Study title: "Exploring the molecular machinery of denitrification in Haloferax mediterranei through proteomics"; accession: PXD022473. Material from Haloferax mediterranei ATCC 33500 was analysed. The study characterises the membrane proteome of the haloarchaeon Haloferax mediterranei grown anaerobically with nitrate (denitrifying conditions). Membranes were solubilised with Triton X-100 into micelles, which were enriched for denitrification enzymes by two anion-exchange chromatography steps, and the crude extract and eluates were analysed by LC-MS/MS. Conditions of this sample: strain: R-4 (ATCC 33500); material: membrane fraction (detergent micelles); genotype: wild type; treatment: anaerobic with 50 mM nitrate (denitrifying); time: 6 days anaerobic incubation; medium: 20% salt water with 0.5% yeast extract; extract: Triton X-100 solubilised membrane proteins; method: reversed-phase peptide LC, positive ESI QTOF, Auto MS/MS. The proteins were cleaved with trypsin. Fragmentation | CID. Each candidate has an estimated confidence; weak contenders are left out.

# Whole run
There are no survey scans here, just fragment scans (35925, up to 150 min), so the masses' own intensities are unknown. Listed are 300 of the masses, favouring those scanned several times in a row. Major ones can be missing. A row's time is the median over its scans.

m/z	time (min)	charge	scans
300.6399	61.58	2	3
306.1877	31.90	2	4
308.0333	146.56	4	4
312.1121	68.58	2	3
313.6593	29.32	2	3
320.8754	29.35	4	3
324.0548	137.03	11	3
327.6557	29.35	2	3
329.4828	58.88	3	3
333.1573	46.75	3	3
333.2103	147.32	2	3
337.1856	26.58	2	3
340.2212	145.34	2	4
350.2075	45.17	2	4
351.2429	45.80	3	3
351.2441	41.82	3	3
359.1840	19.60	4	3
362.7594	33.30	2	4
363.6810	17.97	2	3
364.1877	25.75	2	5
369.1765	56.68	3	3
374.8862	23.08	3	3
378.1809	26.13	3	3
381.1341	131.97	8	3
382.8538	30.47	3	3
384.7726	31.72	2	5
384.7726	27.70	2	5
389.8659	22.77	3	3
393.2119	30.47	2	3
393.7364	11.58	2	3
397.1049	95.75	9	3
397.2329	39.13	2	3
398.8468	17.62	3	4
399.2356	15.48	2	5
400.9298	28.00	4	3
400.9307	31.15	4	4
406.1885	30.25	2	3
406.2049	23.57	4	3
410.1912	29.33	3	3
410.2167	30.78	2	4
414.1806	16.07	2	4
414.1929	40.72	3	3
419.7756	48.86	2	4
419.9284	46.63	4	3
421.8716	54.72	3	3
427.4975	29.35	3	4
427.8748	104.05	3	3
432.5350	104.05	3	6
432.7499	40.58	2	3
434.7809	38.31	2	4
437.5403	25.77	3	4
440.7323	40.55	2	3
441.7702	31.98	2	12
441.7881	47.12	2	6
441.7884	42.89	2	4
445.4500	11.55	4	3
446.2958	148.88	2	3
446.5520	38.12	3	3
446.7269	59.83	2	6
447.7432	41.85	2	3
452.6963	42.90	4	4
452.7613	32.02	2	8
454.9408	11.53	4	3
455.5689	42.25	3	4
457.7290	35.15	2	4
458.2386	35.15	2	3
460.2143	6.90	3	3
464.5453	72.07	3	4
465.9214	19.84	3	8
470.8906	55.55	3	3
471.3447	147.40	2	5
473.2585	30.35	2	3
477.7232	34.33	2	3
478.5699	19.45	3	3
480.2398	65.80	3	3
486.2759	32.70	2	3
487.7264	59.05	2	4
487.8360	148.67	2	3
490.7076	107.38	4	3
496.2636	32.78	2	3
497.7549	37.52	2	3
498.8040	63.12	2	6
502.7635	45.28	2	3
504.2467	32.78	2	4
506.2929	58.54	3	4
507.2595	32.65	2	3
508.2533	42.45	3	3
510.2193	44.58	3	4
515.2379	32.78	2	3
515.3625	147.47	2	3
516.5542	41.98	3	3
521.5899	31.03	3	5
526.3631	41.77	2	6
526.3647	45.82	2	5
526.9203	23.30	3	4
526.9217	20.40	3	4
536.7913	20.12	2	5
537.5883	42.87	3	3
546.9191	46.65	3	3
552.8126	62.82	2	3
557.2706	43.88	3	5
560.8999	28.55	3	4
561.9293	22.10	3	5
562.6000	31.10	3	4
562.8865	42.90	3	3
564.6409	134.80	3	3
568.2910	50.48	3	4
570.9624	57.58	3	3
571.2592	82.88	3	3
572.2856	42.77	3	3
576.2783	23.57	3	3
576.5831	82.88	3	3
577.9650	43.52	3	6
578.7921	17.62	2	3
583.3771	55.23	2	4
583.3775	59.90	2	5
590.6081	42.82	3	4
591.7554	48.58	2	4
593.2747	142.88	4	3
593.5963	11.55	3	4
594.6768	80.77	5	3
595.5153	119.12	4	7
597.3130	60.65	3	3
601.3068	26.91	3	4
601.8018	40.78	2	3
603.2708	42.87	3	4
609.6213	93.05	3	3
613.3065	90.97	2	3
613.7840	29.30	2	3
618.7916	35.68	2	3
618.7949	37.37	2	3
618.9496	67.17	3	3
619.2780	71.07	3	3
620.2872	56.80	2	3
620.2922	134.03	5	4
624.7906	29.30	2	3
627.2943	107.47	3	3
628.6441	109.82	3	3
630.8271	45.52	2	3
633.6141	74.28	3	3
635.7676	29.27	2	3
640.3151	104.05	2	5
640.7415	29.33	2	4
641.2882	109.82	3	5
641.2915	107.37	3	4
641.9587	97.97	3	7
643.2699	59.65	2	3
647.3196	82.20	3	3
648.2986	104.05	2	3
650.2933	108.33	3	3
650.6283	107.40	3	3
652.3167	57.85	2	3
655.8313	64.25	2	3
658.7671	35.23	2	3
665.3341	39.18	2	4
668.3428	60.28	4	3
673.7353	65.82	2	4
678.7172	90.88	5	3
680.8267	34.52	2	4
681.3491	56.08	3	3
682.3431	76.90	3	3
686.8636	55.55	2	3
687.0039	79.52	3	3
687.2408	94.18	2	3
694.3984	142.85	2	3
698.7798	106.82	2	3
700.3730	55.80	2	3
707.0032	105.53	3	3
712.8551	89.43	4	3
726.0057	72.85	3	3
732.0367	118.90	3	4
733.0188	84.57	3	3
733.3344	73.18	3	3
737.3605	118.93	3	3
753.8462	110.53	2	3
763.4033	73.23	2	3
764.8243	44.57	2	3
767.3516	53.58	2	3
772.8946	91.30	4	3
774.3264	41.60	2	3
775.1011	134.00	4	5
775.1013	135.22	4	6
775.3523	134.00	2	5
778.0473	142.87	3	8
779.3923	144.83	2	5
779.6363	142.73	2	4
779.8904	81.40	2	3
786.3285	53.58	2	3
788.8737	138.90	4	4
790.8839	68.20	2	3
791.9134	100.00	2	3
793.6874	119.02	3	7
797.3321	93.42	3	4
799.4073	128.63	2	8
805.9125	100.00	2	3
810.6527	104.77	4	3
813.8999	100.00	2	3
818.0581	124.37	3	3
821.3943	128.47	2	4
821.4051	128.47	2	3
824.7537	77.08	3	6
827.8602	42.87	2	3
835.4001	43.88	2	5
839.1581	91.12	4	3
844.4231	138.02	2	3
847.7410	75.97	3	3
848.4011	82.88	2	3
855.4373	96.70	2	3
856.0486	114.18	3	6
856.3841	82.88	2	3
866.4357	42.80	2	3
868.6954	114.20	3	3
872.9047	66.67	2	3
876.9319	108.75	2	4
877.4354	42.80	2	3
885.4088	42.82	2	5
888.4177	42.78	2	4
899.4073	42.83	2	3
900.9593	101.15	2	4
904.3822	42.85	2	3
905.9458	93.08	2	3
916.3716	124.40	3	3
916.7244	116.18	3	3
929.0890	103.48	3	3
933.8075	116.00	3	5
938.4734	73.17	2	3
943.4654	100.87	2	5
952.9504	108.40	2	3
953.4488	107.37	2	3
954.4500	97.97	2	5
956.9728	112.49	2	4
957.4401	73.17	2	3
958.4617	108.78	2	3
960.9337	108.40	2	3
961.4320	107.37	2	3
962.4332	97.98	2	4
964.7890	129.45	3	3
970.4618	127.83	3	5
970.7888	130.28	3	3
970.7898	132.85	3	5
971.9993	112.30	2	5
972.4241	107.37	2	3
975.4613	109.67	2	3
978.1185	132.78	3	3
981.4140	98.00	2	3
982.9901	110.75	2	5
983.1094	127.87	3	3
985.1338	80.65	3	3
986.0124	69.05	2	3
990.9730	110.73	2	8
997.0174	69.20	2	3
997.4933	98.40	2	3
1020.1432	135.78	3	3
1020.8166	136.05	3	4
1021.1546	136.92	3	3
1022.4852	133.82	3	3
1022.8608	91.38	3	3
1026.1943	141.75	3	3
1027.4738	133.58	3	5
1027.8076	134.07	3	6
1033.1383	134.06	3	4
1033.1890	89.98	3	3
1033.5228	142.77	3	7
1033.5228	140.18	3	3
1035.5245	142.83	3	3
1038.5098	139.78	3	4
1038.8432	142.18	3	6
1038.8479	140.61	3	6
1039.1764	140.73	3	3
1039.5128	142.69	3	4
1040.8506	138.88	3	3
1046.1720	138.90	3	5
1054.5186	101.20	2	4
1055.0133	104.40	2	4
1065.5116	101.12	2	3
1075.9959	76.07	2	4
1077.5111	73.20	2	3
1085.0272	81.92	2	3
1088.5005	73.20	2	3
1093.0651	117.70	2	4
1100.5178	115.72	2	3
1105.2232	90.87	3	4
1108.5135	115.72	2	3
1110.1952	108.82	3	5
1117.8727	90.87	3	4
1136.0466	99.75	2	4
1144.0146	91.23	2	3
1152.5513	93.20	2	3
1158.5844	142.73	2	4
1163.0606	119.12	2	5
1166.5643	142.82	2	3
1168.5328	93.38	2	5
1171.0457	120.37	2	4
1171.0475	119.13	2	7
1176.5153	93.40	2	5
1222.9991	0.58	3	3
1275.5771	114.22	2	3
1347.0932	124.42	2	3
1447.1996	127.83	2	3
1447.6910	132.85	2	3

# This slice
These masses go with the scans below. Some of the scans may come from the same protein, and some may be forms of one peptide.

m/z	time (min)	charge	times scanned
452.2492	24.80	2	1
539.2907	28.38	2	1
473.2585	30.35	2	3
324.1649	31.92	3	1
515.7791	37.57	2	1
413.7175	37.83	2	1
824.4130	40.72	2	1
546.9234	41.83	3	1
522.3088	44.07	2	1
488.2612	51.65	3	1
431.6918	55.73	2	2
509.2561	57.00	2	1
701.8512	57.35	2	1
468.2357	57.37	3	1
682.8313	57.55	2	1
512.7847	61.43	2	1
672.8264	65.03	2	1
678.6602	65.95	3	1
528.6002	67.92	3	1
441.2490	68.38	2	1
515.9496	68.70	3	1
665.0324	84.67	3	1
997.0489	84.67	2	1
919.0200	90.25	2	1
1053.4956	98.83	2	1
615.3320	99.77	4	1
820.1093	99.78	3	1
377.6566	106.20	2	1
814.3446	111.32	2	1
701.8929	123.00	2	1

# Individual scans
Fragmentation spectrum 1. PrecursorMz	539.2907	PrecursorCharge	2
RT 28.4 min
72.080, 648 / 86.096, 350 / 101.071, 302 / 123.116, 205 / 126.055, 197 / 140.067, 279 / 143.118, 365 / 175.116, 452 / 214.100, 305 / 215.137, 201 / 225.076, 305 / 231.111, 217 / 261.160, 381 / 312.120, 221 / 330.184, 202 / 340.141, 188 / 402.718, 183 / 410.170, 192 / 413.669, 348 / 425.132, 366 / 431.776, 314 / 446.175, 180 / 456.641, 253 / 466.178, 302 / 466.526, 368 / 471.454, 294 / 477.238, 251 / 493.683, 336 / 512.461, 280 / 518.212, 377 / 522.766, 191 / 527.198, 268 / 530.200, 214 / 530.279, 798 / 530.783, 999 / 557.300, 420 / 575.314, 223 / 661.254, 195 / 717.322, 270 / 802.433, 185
Annotation: y2 261.160, y5 575.314, y7 802.433, y5-18 557.300, a1 101.071, precursor-18^2 530.279, precursor-17^2 530.783, Imm-V 72.080, Imm-L/I 86.096
Peptide call: QFVQSNLNK - 25%
Protein: Sulfatase-like protein (aslA, I3R4Y0), if the peptide is right

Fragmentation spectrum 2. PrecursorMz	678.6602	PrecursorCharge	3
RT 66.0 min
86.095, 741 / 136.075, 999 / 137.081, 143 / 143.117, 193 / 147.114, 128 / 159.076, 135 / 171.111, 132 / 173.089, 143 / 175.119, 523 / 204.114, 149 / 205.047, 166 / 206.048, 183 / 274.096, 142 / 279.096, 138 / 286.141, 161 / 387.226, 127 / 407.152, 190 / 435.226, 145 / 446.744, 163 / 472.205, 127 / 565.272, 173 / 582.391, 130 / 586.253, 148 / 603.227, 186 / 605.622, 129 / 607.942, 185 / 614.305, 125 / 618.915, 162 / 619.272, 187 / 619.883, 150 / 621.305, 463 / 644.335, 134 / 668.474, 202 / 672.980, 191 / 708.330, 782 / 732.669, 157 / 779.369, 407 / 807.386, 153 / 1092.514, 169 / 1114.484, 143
Annotation: y1 175.119, y5 621.305, y6 708.330, y7 779.369, y10 1114.484, b8 807.386, b11 1092.514, y6-64 644.335, precursor-17^3 672.980, IG-28 internal 143.117, AS internal 159.076, IG internal 171.111, DY internal 279.096, LGD internal 286.141, GDYA internal 407.152, Imm-L/I 86.095, Imm-Y 136.075
Peptide call: EHIGLAEGLGDYASGEM(ox)LR - 90%
Protein: DNA polymerase III subunit beta (dps, I3R581)

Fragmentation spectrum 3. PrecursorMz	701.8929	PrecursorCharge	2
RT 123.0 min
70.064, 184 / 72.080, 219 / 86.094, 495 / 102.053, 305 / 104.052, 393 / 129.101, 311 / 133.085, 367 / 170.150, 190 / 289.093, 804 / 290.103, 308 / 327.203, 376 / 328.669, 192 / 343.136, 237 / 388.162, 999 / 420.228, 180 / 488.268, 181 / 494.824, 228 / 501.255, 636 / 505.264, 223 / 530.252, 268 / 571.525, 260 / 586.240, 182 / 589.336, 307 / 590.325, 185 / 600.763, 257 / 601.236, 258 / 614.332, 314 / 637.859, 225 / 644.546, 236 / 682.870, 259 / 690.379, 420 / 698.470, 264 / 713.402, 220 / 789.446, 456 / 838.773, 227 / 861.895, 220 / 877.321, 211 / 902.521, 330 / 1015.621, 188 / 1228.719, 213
Annotation: y5 589.336, y6 690.379, y7 789.446, y8 902.521, y9 1015.621, y11 1228.719, b2 289.093, b3 388.162, b4 501.255, b5 614.332, b6 713.402, NVL internal 327.203, Imm-V 72.080, Imm-L/I 86.094, Imm-M 104.052
Peptide call: (carb)-MNVLLVTVDSLR - 90%
Protein: Sulfatase-like protein (aslA, I3R4Y0)

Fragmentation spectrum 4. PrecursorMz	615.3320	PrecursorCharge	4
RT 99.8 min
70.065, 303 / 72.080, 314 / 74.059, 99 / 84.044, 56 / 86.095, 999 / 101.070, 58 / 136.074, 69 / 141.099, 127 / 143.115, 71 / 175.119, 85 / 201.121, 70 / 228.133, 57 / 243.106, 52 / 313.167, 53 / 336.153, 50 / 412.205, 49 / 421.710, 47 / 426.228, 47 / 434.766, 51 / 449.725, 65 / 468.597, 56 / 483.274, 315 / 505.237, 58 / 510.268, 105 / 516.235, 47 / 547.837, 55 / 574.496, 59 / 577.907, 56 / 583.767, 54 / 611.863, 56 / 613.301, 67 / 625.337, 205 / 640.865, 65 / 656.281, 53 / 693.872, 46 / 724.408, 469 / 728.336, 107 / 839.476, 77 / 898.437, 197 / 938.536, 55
Annotation: y1 175.119, y5 625.337, y7 839.476, y8 938.536, y15^2 724.408, y15^3 483.274, b7 728.336, b9 898.437, b9^2 449.725, b8-18^2 412.205, SI internal 201.121, GLG internal 228.133, AGGG internal 243.106, Imm-P 70.065, Imm-V 72.080, Imm-T 74.059, Imm-E-18 84.044, Imm-L/I 86.095
Peptide call: HFASIDGLGLPAGGGGIVTLAEHLR - 90%
Protein: Sulfatase-like protein (aslA, I3R4Y0)

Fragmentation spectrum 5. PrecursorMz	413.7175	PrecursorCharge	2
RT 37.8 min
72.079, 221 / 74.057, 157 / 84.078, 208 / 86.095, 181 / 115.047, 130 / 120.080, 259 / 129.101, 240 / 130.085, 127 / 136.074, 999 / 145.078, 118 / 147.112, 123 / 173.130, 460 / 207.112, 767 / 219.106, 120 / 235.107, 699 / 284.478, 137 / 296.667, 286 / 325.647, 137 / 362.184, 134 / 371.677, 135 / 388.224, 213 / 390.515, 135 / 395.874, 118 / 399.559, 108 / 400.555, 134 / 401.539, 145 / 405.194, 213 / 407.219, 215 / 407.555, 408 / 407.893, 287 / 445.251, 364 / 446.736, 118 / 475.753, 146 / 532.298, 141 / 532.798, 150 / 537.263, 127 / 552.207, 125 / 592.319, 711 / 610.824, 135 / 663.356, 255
Annotation: y4 388.224, y5 445.251, y6 592.319, y6^2 296.667, y7 663.356, b2 235.107, a2 207.112, Imm-V 72.079, Imm-F 120.080, Imm-Y 136.074
Peptide call: YAFGGVGR - 95%
Protein: Sulfatase-like protein (aslA, I3R4Y0)

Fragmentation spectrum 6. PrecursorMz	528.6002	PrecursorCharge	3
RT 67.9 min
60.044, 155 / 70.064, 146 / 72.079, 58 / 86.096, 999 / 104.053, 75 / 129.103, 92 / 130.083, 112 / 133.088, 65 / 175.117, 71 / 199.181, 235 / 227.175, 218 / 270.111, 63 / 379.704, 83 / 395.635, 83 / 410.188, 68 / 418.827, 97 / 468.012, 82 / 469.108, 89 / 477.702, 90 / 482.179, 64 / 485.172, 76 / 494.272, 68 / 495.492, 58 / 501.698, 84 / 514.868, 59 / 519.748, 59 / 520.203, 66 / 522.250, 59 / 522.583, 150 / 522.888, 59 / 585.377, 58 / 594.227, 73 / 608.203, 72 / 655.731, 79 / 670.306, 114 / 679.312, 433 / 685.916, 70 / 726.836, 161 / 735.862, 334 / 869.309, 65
Annotation: none
Peptide call: none found

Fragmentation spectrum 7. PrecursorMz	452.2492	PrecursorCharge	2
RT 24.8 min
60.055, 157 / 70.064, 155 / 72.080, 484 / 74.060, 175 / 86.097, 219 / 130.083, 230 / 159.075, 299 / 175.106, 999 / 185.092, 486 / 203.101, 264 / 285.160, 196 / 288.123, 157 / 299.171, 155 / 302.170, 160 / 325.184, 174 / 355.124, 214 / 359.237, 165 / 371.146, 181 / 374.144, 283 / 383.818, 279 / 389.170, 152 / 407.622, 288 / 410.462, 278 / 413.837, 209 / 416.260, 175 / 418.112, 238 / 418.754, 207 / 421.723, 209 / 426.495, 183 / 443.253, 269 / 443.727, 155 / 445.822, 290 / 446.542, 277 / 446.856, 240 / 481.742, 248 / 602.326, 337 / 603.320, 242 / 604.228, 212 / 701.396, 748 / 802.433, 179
Annotation: y3 359.237, y4 416.260, y6 602.326, y7 701.396, y8 802.433, b2 203.101, b3 302.170, b2-18 185.092, a1 74.060, a2 175.106, precursor-17^2 443.727, Imm-V 72.080, Imm-L/I 86.097
Peptide call: TTVDAGAIR - 98%
Protein: PGF-CTERM sorting domain-containing protein (HFX_2555, I3R7M6)

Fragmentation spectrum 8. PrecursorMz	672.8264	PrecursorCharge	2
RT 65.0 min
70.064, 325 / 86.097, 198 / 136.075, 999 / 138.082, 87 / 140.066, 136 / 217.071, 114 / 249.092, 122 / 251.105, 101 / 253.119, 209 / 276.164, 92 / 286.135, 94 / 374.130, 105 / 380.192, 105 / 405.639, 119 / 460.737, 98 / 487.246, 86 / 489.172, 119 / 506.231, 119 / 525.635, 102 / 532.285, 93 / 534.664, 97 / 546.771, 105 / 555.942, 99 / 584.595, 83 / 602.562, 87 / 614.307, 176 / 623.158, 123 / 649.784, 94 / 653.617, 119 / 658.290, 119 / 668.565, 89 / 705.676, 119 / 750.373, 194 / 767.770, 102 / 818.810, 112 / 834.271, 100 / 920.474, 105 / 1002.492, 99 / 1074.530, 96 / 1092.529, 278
Annotation: y2 253.119, b3 380.192, b7 750.373, b9 920.474, b9^2 460.737, b11 1092.529, b11^2 546.771, b5-18 532.285, b11-18 1074.530, Imm-L/I 86.097, Imm-Y 136.075
Peptide call: EHIGLAEGLGDYA - 65%
Protein: DNA polymerase III subunit beta (dps, I3R581), if the peptide is right

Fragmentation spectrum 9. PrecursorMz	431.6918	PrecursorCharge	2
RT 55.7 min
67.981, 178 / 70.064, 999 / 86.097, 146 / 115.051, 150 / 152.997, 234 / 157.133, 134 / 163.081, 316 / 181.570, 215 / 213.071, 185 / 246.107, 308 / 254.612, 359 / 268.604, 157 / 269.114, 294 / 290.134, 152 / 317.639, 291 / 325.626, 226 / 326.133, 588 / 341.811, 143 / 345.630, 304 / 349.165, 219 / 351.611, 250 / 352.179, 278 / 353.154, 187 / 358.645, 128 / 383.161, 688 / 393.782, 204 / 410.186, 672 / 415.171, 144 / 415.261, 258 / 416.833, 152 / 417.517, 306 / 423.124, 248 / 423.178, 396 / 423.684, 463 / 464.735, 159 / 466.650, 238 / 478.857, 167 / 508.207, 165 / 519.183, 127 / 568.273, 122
Annotation: none
Peptide call: none found

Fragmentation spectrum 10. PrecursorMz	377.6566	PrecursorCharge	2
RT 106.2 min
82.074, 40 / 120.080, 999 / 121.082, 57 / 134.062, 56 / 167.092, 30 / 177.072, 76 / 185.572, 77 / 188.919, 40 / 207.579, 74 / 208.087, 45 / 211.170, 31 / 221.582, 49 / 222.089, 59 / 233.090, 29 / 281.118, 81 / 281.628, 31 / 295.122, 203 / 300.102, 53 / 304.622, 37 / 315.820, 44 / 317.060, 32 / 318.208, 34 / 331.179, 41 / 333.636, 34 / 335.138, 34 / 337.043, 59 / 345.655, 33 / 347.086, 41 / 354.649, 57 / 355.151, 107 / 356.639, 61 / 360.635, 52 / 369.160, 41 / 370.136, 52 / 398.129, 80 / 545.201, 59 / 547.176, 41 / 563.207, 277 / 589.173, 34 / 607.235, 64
Annotation: none
Peptide call: none found

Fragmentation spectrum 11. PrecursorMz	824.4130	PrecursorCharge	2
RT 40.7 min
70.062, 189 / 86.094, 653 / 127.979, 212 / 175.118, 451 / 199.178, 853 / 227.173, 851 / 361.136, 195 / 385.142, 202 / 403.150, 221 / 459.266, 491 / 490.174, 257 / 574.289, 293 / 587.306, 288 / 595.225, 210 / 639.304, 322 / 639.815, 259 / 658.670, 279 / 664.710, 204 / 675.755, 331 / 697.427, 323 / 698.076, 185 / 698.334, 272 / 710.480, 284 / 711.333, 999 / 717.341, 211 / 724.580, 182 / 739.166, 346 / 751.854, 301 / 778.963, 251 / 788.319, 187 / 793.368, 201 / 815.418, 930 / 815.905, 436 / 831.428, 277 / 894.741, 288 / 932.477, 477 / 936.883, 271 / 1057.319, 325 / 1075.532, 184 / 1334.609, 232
Annotation: y1 175.118, y4 459.266, y5 574.289, y8 831.428, y9 932.477, y12^2 639.304, y13 1334.609, y14^2 711.333, b2 227.173, b6 587.306, b7-18 698.334, a2 199.178, precursor-18^2 815.418, precursor-17^2 815.905, SGTD internal 361.136, Imm-L/I 86.094
Peptide call: LLSGTDETGTVDGQVR - 99%
Protein: Sulfatase-like protein (aslA, I3R4Y0)

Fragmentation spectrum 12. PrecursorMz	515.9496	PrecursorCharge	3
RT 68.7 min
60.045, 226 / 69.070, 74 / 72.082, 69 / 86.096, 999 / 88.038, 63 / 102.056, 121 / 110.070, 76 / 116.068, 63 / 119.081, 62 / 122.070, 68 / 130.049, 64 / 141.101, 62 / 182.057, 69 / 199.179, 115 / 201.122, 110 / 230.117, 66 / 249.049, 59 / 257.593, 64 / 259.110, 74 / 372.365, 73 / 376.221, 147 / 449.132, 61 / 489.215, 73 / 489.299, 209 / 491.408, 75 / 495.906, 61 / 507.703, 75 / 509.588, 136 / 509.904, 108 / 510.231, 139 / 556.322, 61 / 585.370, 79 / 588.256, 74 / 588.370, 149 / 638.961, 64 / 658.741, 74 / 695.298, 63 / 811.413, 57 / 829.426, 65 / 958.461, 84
Annotation: y3 376.221, y4 489.299, y5 588.370, b8 829.426, b9 958.461, b8-18 811.413, a2 199.179, SL internal 201.122, Imm-S 60.045, Imm-V 72.082, Imm-L/I 86.096, Imm-D 88.038, Imm-E 102.056
Peptide call: ILAESLSDEVLTQK - 90%
Protein: Membrane protease subunit, stomatin/prohibitin (hflC, I3R0Y1)

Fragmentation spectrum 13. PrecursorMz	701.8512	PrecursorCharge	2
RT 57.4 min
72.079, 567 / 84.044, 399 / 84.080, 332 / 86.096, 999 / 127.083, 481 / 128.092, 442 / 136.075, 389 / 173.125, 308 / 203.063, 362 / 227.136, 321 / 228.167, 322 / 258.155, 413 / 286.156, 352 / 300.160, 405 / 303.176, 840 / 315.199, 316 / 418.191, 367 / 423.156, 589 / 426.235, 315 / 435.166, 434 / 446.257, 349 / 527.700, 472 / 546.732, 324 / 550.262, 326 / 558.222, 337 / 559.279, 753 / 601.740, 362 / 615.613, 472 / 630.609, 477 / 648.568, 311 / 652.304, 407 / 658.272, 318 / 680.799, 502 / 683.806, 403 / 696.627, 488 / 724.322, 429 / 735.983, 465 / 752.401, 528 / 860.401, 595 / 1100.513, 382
Annotation: y2 303.176, y7 860.401, y10^2 559.279, y11^2 652.304, b2 286.156, b10 1100.513, y10-18^2 550.262, a2 258.155, Imm-V 72.079, Imm-Q-17 84.044, Imm-L/I 86.096
Peptide call: VWSGLFGTHDQR - 90%
Protein: Enoyl-CoA hydratase (paaG, I3R4L1)

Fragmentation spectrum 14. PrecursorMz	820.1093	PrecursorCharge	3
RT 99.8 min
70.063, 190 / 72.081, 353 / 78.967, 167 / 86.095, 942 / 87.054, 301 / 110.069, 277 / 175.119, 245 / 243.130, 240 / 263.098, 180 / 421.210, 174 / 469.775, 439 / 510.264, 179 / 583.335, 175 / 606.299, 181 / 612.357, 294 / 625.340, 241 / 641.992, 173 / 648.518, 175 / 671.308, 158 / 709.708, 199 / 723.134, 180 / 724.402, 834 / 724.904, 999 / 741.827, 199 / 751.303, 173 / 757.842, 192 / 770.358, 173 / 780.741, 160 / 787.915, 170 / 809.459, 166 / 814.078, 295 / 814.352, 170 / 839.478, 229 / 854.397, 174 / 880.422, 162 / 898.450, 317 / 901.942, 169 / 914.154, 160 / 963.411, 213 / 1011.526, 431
The same neutral mass as scan 4, at another charge and at about the same time. The peaks in common include that scan's b9, y1, y5, y7 and y15^2.
Annotation: y1 175.119, y5 625.340, y7 839.478, y8^2 469.775, y11^2 583.335, y15^2 724.402, y17^2 809.459, b6 671.308, b8^2 421.210, b9 898.450, b10 1011.526, b9-18 880.422, Imm-P 70.063, Imm-V 72.081, Imm-L/I 86.095, Imm-H 110.069, y15^2 M+1 724.904
Peptide call: HFASIDGLGLPAGGGGIVTLAEHLR - 90%
Protein: Sulfatase-like protein (aslA, I3R4Y0)

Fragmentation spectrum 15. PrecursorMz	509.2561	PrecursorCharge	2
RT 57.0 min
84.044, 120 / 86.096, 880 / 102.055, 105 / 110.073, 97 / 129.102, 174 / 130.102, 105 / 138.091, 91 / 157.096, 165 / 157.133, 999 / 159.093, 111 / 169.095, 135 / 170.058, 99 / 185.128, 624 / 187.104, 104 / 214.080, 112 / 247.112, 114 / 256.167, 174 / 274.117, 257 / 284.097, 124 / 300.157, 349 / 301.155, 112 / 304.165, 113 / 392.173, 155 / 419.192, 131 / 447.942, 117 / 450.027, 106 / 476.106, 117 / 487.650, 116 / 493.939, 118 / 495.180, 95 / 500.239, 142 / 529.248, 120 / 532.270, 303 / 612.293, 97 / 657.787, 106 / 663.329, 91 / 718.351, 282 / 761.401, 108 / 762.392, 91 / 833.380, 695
Annotation: y2 304.165, y3 419.192, y4 532.270, y5 718.351, y6 833.380, b2 185.128, b3 300.157, a2 157.133, precursor-18^2 500.239, Imm-E-18 84.044, Imm-L/I 86.096, Imm-E 102.055, Imm-W 159.093
Peptide call: ALDWIDER - 99%
Protein: Sulfatase-like protein (aslA, I3R4Y0)

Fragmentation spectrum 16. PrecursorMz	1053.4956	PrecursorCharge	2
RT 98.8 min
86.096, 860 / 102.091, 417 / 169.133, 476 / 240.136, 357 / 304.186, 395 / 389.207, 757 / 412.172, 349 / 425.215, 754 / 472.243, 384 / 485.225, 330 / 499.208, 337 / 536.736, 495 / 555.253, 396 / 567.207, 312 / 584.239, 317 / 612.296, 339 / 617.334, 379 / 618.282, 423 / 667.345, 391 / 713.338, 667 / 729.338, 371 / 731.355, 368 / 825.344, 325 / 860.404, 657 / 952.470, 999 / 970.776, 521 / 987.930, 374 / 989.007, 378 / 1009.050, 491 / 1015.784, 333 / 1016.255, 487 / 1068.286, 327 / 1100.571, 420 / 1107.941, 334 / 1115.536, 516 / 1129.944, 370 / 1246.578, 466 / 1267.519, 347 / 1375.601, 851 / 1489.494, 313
Annotation: y3 425.215, y5 667.345, y8 952.470, y9 1115.536, y10 1246.578, y11 1375.601, b4 389.207, b6 618.282, b7 731.355, b8 860.404, b7-18 713.338, Imm-L/I 86.096
Peptide call: TSLSNDLEMYGDIIESYR - 90%
Protein: DNA polymerase III subunit beta (dps, I3R581)

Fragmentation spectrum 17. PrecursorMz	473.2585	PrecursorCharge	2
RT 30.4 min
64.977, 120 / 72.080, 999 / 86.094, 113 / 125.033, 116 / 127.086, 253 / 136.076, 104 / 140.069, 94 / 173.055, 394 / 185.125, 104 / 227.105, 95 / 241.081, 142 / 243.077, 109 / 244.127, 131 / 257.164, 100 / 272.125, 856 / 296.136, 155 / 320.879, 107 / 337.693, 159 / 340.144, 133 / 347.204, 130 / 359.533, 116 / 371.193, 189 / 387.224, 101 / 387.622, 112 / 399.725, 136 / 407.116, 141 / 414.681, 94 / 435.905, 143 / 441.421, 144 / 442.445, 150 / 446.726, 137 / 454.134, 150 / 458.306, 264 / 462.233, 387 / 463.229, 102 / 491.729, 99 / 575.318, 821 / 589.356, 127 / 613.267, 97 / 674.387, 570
Annotation: y3 347.204, y4 462.233, y5 575.318, y6 674.387, y6^2 337.693, y7^2 387.224, b2 173.055, b3 272.125, b4 371.193, a3 244.127, Imm-V 72.080, Imm-L/I 86.094
Peptide call: DGVVIDTAR - 90%
Protein: PGF-CTERM sorting domain-containing protein (HFX_2555, I3R7M6)

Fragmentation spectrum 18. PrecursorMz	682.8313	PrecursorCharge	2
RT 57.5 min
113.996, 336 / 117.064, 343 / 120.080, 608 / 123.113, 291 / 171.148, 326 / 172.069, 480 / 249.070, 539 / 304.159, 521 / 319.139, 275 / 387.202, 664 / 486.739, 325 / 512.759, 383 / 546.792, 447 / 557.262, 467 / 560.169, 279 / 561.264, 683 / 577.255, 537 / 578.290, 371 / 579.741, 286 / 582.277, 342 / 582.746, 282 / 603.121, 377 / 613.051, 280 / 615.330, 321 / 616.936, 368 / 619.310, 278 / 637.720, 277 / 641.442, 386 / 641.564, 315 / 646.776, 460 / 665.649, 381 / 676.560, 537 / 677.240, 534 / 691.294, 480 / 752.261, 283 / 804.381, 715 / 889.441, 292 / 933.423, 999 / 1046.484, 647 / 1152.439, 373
Annotation: y2 304.159, y5 577.255, y6 691.294, y7 804.381, y8 933.423, b2 172.069, b3 319.139, b5 561.264, Imm-F 120.080
Peptide call: GNFLELNASDER - 99%
Protein: Replication factor C small subunit (rfc, M0J1E6)

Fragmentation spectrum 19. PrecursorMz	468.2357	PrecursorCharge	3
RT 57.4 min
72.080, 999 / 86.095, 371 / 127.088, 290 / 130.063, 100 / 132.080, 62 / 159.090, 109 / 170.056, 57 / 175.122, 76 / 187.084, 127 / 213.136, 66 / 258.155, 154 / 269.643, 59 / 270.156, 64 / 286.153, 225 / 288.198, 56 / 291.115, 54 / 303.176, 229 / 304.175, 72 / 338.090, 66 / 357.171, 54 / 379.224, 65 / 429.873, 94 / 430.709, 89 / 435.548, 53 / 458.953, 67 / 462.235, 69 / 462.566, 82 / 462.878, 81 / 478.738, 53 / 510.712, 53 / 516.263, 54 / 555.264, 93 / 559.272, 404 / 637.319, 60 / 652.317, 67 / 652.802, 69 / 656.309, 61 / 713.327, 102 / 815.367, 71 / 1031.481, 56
The same neutral mass as scan 13, at another charge and at about the same time. The peaks in common include scan 13's b2, y2, y10^2 and y11^2.
Annotation: y1 175.122, y2 303.176, y4 555.264, y5 656.309, y6 713.327, y6^2 357.171, y7^2 430.709, y10^2 559.272, y11^2 652.317, b2 286.153, y8-17^2 478.738, precursor-18^3 462.235, precursor-17^3 462.566, Imm-V 72.080, Imm-L/I 86.095, Imm-W 159.090
Peptide call: VWSGLFGTHDQR - 99%
Protein: Enoyl-CoA hydratase (paaG, I3R4L1)

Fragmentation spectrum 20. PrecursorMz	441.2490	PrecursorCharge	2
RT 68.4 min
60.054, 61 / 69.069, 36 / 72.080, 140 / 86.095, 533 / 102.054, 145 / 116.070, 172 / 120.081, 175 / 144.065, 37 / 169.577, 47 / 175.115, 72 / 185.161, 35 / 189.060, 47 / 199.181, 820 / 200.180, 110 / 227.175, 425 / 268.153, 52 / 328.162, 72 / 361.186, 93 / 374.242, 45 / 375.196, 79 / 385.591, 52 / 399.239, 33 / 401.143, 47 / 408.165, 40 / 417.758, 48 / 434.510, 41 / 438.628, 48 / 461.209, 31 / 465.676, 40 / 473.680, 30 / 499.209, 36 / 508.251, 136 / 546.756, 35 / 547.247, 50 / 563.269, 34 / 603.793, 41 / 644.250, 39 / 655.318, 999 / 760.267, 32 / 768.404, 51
Annotation: y3 361.186, y4 508.251, y5 655.318, y5^2 328.162, y6 768.404, b2 227.175, b3 374.242, a2 199.181, Imm-L/I 86.095, Imm-E 102.054, Imm-F 120.081
Peptide call: LIFFGER - 95%
Protein: Enoyl-CoA hydratase (paaG, I3R4L1)

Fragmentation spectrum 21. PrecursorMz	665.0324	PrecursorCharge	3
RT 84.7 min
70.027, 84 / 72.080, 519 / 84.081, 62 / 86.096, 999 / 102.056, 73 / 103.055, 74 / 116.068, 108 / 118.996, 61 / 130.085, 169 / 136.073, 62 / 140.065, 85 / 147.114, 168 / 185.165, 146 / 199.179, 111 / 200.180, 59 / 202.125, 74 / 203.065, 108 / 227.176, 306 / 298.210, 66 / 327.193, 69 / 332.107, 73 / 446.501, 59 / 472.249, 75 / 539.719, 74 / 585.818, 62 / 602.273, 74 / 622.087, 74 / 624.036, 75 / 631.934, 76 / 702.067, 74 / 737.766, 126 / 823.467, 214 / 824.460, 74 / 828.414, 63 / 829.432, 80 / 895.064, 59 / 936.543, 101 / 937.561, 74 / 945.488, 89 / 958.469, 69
Annotation: y1 147.114, y6 823.467, y7 936.543, b2 227.176, b3 298.210, b8 829.432, b9 958.469, y1-17 130.085, a2 199.179, SD internal 203.065, SDE internal 332.107, Imm-V 72.080, Imm-K-17 84.081, Imm-L/I 86.096, Imm-E 102.056, Imm-Y 136.073
Peptide call: ILAESLSDEVLTQK(carb)YIK - 40%
Protein: Membrane protease subunit, stomatin/prohibitin (hflC, I3R0Y1), if the peptide is right

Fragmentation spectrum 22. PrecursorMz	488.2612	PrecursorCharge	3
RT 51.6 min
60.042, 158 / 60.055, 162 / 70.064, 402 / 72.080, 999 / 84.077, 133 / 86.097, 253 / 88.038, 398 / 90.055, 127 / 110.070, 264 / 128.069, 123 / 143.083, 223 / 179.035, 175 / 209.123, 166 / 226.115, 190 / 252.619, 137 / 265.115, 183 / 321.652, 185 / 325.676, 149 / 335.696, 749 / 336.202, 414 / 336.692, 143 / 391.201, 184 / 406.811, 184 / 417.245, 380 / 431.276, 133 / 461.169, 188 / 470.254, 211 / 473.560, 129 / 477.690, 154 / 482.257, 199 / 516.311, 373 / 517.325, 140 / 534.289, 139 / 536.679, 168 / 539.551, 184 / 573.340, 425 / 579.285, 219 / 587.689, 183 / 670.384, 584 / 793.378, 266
Annotation: y3 417.245, y3^2 209.123, y4 516.311, y5 573.340, y6 670.384, y6^2 335.696, b2 143.083, b6 579.285, b8 793.378, precursor-18^3 482.257, Imm-P 70.064, Imm-V 72.080, Imm-L/I 86.097, Imm-D 88.038, Imm-H 110.070
Peptide call: AAAHLDVDPGVIER - 90%
Protein: Glutamate dehydrogenase (gdhA1, I3R4R3)

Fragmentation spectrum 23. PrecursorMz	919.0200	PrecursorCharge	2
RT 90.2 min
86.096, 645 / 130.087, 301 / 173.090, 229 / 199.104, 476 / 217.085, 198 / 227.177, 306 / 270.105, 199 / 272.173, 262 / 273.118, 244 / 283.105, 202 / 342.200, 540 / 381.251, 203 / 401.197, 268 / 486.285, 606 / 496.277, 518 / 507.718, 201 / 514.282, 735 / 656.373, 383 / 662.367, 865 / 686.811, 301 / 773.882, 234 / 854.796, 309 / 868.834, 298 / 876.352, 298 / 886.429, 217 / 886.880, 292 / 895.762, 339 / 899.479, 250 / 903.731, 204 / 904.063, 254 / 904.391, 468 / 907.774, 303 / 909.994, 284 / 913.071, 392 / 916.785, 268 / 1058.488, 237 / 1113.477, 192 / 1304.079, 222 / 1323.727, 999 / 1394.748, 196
Annotation: y2 272.173, y6 656.373, y13 1323.727, y13^2 662.367, y14 1394.748, b2 227.177, b3 342.200, b5 514.282, b5-18 496.277, precursor-18^2 909.994, Imm-L/I 86.096
Peptide call: LLDTAPTLADAVGLDVPR - 90%
Protein: Sulfatase-like protein (aslA, I3R4Y0)

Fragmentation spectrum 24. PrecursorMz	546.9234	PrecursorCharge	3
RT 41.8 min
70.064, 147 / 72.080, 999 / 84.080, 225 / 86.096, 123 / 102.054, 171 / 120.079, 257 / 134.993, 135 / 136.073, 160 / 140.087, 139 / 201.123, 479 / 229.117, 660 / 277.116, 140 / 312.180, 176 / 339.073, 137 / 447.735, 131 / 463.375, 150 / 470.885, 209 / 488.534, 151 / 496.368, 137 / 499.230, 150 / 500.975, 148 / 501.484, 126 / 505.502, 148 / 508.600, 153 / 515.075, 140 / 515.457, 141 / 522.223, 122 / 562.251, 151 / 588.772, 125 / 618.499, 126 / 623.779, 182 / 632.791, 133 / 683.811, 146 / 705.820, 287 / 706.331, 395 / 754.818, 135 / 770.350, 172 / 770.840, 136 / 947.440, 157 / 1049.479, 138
Annotation: y2 312.180, y8 947.440, y10^2 588.772, y12^2 705.820, y12^3 470.885, y13^2 770.350, b2 229.117, y11-17^2 623.779, a2 201.123, EF internal 277.116, Imm-V 72.080, Imm-E 102.054, Imm-F 120.079
Peptide call: VEFSQTFDNTGTHR - 90%
Protein: Magnesium chelatase (HFX_1268, I3R421)

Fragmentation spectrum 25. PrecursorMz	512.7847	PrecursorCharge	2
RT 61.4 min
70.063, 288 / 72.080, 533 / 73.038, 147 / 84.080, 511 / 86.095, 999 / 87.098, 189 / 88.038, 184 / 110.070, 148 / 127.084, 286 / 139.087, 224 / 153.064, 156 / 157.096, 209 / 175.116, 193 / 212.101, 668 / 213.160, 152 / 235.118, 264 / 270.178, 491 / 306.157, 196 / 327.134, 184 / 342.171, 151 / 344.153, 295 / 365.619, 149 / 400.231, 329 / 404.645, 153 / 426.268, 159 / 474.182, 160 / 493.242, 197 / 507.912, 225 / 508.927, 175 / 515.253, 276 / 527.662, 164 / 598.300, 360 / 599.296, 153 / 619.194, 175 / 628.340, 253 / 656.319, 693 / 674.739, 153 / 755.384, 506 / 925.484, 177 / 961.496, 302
Annotation: y1 175.116, y4 599.296, y5 656.319, y6 755.384, y8 925.484, b2 157.096, b3 270.178, b5 426.268, b2-18 139.087, Imm-V 72.080, Imm-L/I 86.095, Imm-L/I M+1 87.098
Peptide call: VGIVGFNYR - 99%
Protein: Magnesium chelatase (HFX_1268, I3R421)

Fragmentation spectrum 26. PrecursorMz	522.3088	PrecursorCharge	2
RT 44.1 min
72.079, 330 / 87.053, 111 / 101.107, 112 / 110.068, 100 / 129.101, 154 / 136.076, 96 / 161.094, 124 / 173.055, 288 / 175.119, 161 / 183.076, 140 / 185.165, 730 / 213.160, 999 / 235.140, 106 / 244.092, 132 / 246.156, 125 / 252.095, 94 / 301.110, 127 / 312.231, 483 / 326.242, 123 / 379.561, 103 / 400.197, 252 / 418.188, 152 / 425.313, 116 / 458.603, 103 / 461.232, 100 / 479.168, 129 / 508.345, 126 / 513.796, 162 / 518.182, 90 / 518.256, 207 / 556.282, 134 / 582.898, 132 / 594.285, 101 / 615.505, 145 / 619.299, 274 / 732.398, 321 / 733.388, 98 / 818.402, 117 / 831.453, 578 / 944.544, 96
Annotation: y5 461.232, y6 518.256, y7 619.299, y8 732.398, y9 831.453, y10 944.544, b2 213.160, b3 312.231, b4 425.313, b5-18 508.345, a2 185.165, precursor-17^2 513.796, GD internal 173.055, AGD internal 244.092, LVL internal 326.242, Imm-V 72.079, Imm-K 101.107
Peptide call: VLVLTGAGDKA - 99%
Protein: Enoyl-CoA hydratase (paaG, I3R4L1)

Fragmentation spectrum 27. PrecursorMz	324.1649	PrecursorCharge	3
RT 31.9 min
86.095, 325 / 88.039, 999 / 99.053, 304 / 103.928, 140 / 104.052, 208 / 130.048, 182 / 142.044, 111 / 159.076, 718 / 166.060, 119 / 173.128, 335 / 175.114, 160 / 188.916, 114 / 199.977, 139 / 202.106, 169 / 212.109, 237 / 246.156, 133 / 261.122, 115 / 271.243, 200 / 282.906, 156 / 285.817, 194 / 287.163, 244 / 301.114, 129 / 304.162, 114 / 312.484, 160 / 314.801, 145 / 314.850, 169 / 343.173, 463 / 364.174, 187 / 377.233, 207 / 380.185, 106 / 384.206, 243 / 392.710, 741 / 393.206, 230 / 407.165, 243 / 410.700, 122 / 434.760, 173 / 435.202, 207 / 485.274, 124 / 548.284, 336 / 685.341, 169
Annotation: y2 304.162, y3 435.202, y4 548.284, y5 685.341, y5^2 343.173, y6^2 392.710, a1 88.039, a2 159.076, Imm-L/I 86.095, Imm-M 104.052
Peptide call: DAVHLMER - 99%
Protein: Replication factor C small subunit (rfc, M0J1E6)

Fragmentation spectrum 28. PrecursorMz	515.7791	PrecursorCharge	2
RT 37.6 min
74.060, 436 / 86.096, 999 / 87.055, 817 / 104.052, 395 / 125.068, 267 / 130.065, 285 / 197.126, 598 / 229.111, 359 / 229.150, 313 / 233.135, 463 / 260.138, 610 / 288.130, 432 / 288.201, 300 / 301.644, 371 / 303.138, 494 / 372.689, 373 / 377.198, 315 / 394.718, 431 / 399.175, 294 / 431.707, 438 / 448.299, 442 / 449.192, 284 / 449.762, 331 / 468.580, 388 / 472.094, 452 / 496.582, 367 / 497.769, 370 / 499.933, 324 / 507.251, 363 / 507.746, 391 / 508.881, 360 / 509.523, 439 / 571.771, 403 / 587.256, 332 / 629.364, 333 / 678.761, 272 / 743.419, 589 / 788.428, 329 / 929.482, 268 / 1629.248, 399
Annotation: y2 288.201, y6 629.364, y8 929.482, b2 288.130, a1 74.060, a2 260.138, precursor-17^2 507.251, Imm-L/I 86.096, Imm-N 87.055
Peptide call: TWNNGAVIR - 99%
Protein: 6-phosphogluconate dehydrogenase, NAD(+)-dependent, decarboxylating (gnd, I3R5R3)

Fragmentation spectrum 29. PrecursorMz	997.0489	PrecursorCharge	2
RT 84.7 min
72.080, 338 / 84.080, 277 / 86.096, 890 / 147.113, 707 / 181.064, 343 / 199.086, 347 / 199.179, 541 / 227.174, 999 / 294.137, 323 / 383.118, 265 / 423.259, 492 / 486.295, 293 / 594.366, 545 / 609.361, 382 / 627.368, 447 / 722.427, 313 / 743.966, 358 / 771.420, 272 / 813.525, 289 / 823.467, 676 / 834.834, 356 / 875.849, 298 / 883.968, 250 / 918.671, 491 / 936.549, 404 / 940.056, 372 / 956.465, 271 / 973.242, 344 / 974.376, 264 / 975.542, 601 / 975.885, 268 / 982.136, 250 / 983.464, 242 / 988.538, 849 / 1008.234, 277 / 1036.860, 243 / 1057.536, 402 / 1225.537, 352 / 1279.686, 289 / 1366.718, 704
Annotation: y1 147.113, y3 423.259, y4 594.366, y5 722.427, y6 823.467, y7 936.549, y10 1279.686, y11 1366.718, y15^2 883.968, b2 227.174, b6 627.368, b10 1057.536, b6-18 609.361, a2 199.179, precursor-17^2 988.538, Imm-V 72.080, Imm-K-17 84.080, Imm-L/I 86.096
Peptide call: ILAESLSDEVLTQK(carb)YIK - 90%
Protein: Membrane protease subunit, stomatin/prohibitin (hflC, I3R0Y1)

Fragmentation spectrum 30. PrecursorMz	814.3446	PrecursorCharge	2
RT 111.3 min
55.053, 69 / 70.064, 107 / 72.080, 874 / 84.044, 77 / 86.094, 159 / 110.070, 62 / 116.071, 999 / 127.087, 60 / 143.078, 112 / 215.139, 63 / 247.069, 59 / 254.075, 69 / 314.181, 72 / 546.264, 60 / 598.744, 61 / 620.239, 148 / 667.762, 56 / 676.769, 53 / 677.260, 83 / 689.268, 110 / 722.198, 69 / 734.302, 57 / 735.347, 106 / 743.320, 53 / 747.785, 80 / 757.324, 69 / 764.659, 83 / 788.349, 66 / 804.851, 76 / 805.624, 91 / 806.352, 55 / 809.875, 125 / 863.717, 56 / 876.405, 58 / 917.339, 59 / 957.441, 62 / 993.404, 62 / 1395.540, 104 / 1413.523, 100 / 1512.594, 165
Annotation: none
Peptide call: no peptide assigned

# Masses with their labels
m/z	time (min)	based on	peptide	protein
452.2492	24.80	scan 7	TTVDAGAIR	PGF-CTERM sorting domain-containing protein (I3R7M6)
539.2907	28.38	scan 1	QFVQSNLNK (only a guess)	aslA, if the peptide is right
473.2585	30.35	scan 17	DGVVIDTAR	PGF-CTERM sorting domain-containing protein (I3R7M6)
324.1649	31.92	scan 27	DAVHLMER	rfc
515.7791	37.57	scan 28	TWNNGAVIR	gnd
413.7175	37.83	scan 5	YAFGGVGR	aslA
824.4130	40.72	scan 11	LLSGTDETGTVDGQVR	aslA
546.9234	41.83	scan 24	VEFSQTFDNTGTHR	Magnesium chelatase (I3R421)
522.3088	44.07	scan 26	VLVLTGAGDKA	paaG
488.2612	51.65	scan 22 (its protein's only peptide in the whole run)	AAAHLDVDPGVIER	gdhA1 (rests on one peptide)
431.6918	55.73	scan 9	no label	-
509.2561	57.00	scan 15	ALDWIDER	aslA
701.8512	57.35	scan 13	VWSGLFGTHDQR	paaG
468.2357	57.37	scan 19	VWSGLFGTHDQR	paaG
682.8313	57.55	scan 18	GNFLELNASDER	rfc
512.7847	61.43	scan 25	VGIVGFNYR	Magnesium chelatase (I3R421)
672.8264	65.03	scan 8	EHIGLAEGLGDYA (uncertain)	dps, if the peptide is right
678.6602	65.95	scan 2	EHIGLAEGLGDYASGEM(ox)LR	dps
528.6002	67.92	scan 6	no label	-
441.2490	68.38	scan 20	LIFFGER	paaG
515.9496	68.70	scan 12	ILAESLSDEVLTQK	hflC
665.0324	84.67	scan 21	ILAESLSDEVLTQK(carb)YIK (only a guess)	hflC, if the peptide is right
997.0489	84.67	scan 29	ILAESLSDEVLTQK(carb)YIK	hflC
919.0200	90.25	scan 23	LLDTAPTLADAVGLDVPR	aslA
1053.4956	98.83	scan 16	TSLSNDLEMYGDIIESYR	dps
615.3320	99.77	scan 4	HFASIDGLGLPAGGGGIVTLAEHLR	aslA
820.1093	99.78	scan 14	HFASIDGLGLPAGGGGIVTLAEHLR	aslA
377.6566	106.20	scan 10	no label	-
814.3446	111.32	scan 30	no label	-
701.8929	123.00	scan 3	(carb)-MNVLLVTVDSLR	aslA

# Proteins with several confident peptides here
- Scans 2 and 16: 2 peptides of DNA polymerase III subunit beta (dps, I3R581). These scans cover residues 116-152 of its 181 residues. Scan 8 may belong here too.
- Scans 3, 4, 5, 11, 14, 15 and 23: 6 peptides of Sulfatase-like protein (aslA, I3R4Y0). These scans cover residues 1-12, 56-80, 169-176, 302-335 and 355-362 of its 454 residues. Scan 1 may belong here too.
- Scans 7 and 17: 2 peptides of PGF-CTERM sorting domain-containing protein (HFX_2555, I3R7M6). These scans cover residues 218-226 and 254-262 of its 336 residues.
- Scans 12 and 29: 2 peptides of Membrane protease subunit, stomatin/prohibitin (hflC, I3R0Y1). These scans cover residues 252-268 of its 332 residues. Scan 21 may belong here too.
- Scans 13, 19, 20 and 26: 3 peptides of Enoyl-CoA hydratase (paaG, I3R4L1). These scans cover residues 50-60, 160-166 and 231-242 of its 257 residues.
- Scans 18 and 27: 2 peptides of Replication factor C small subunit (rfc, M0J1E6). These scans cover residues 81-92 and 293-300 of its 330 residues.
- Scans 24 and 25: 2 peptides of Magnesium chelatase (HFX_1268, I3R421). These scans cover residues 247-260 and 422-430 of its 800 residues.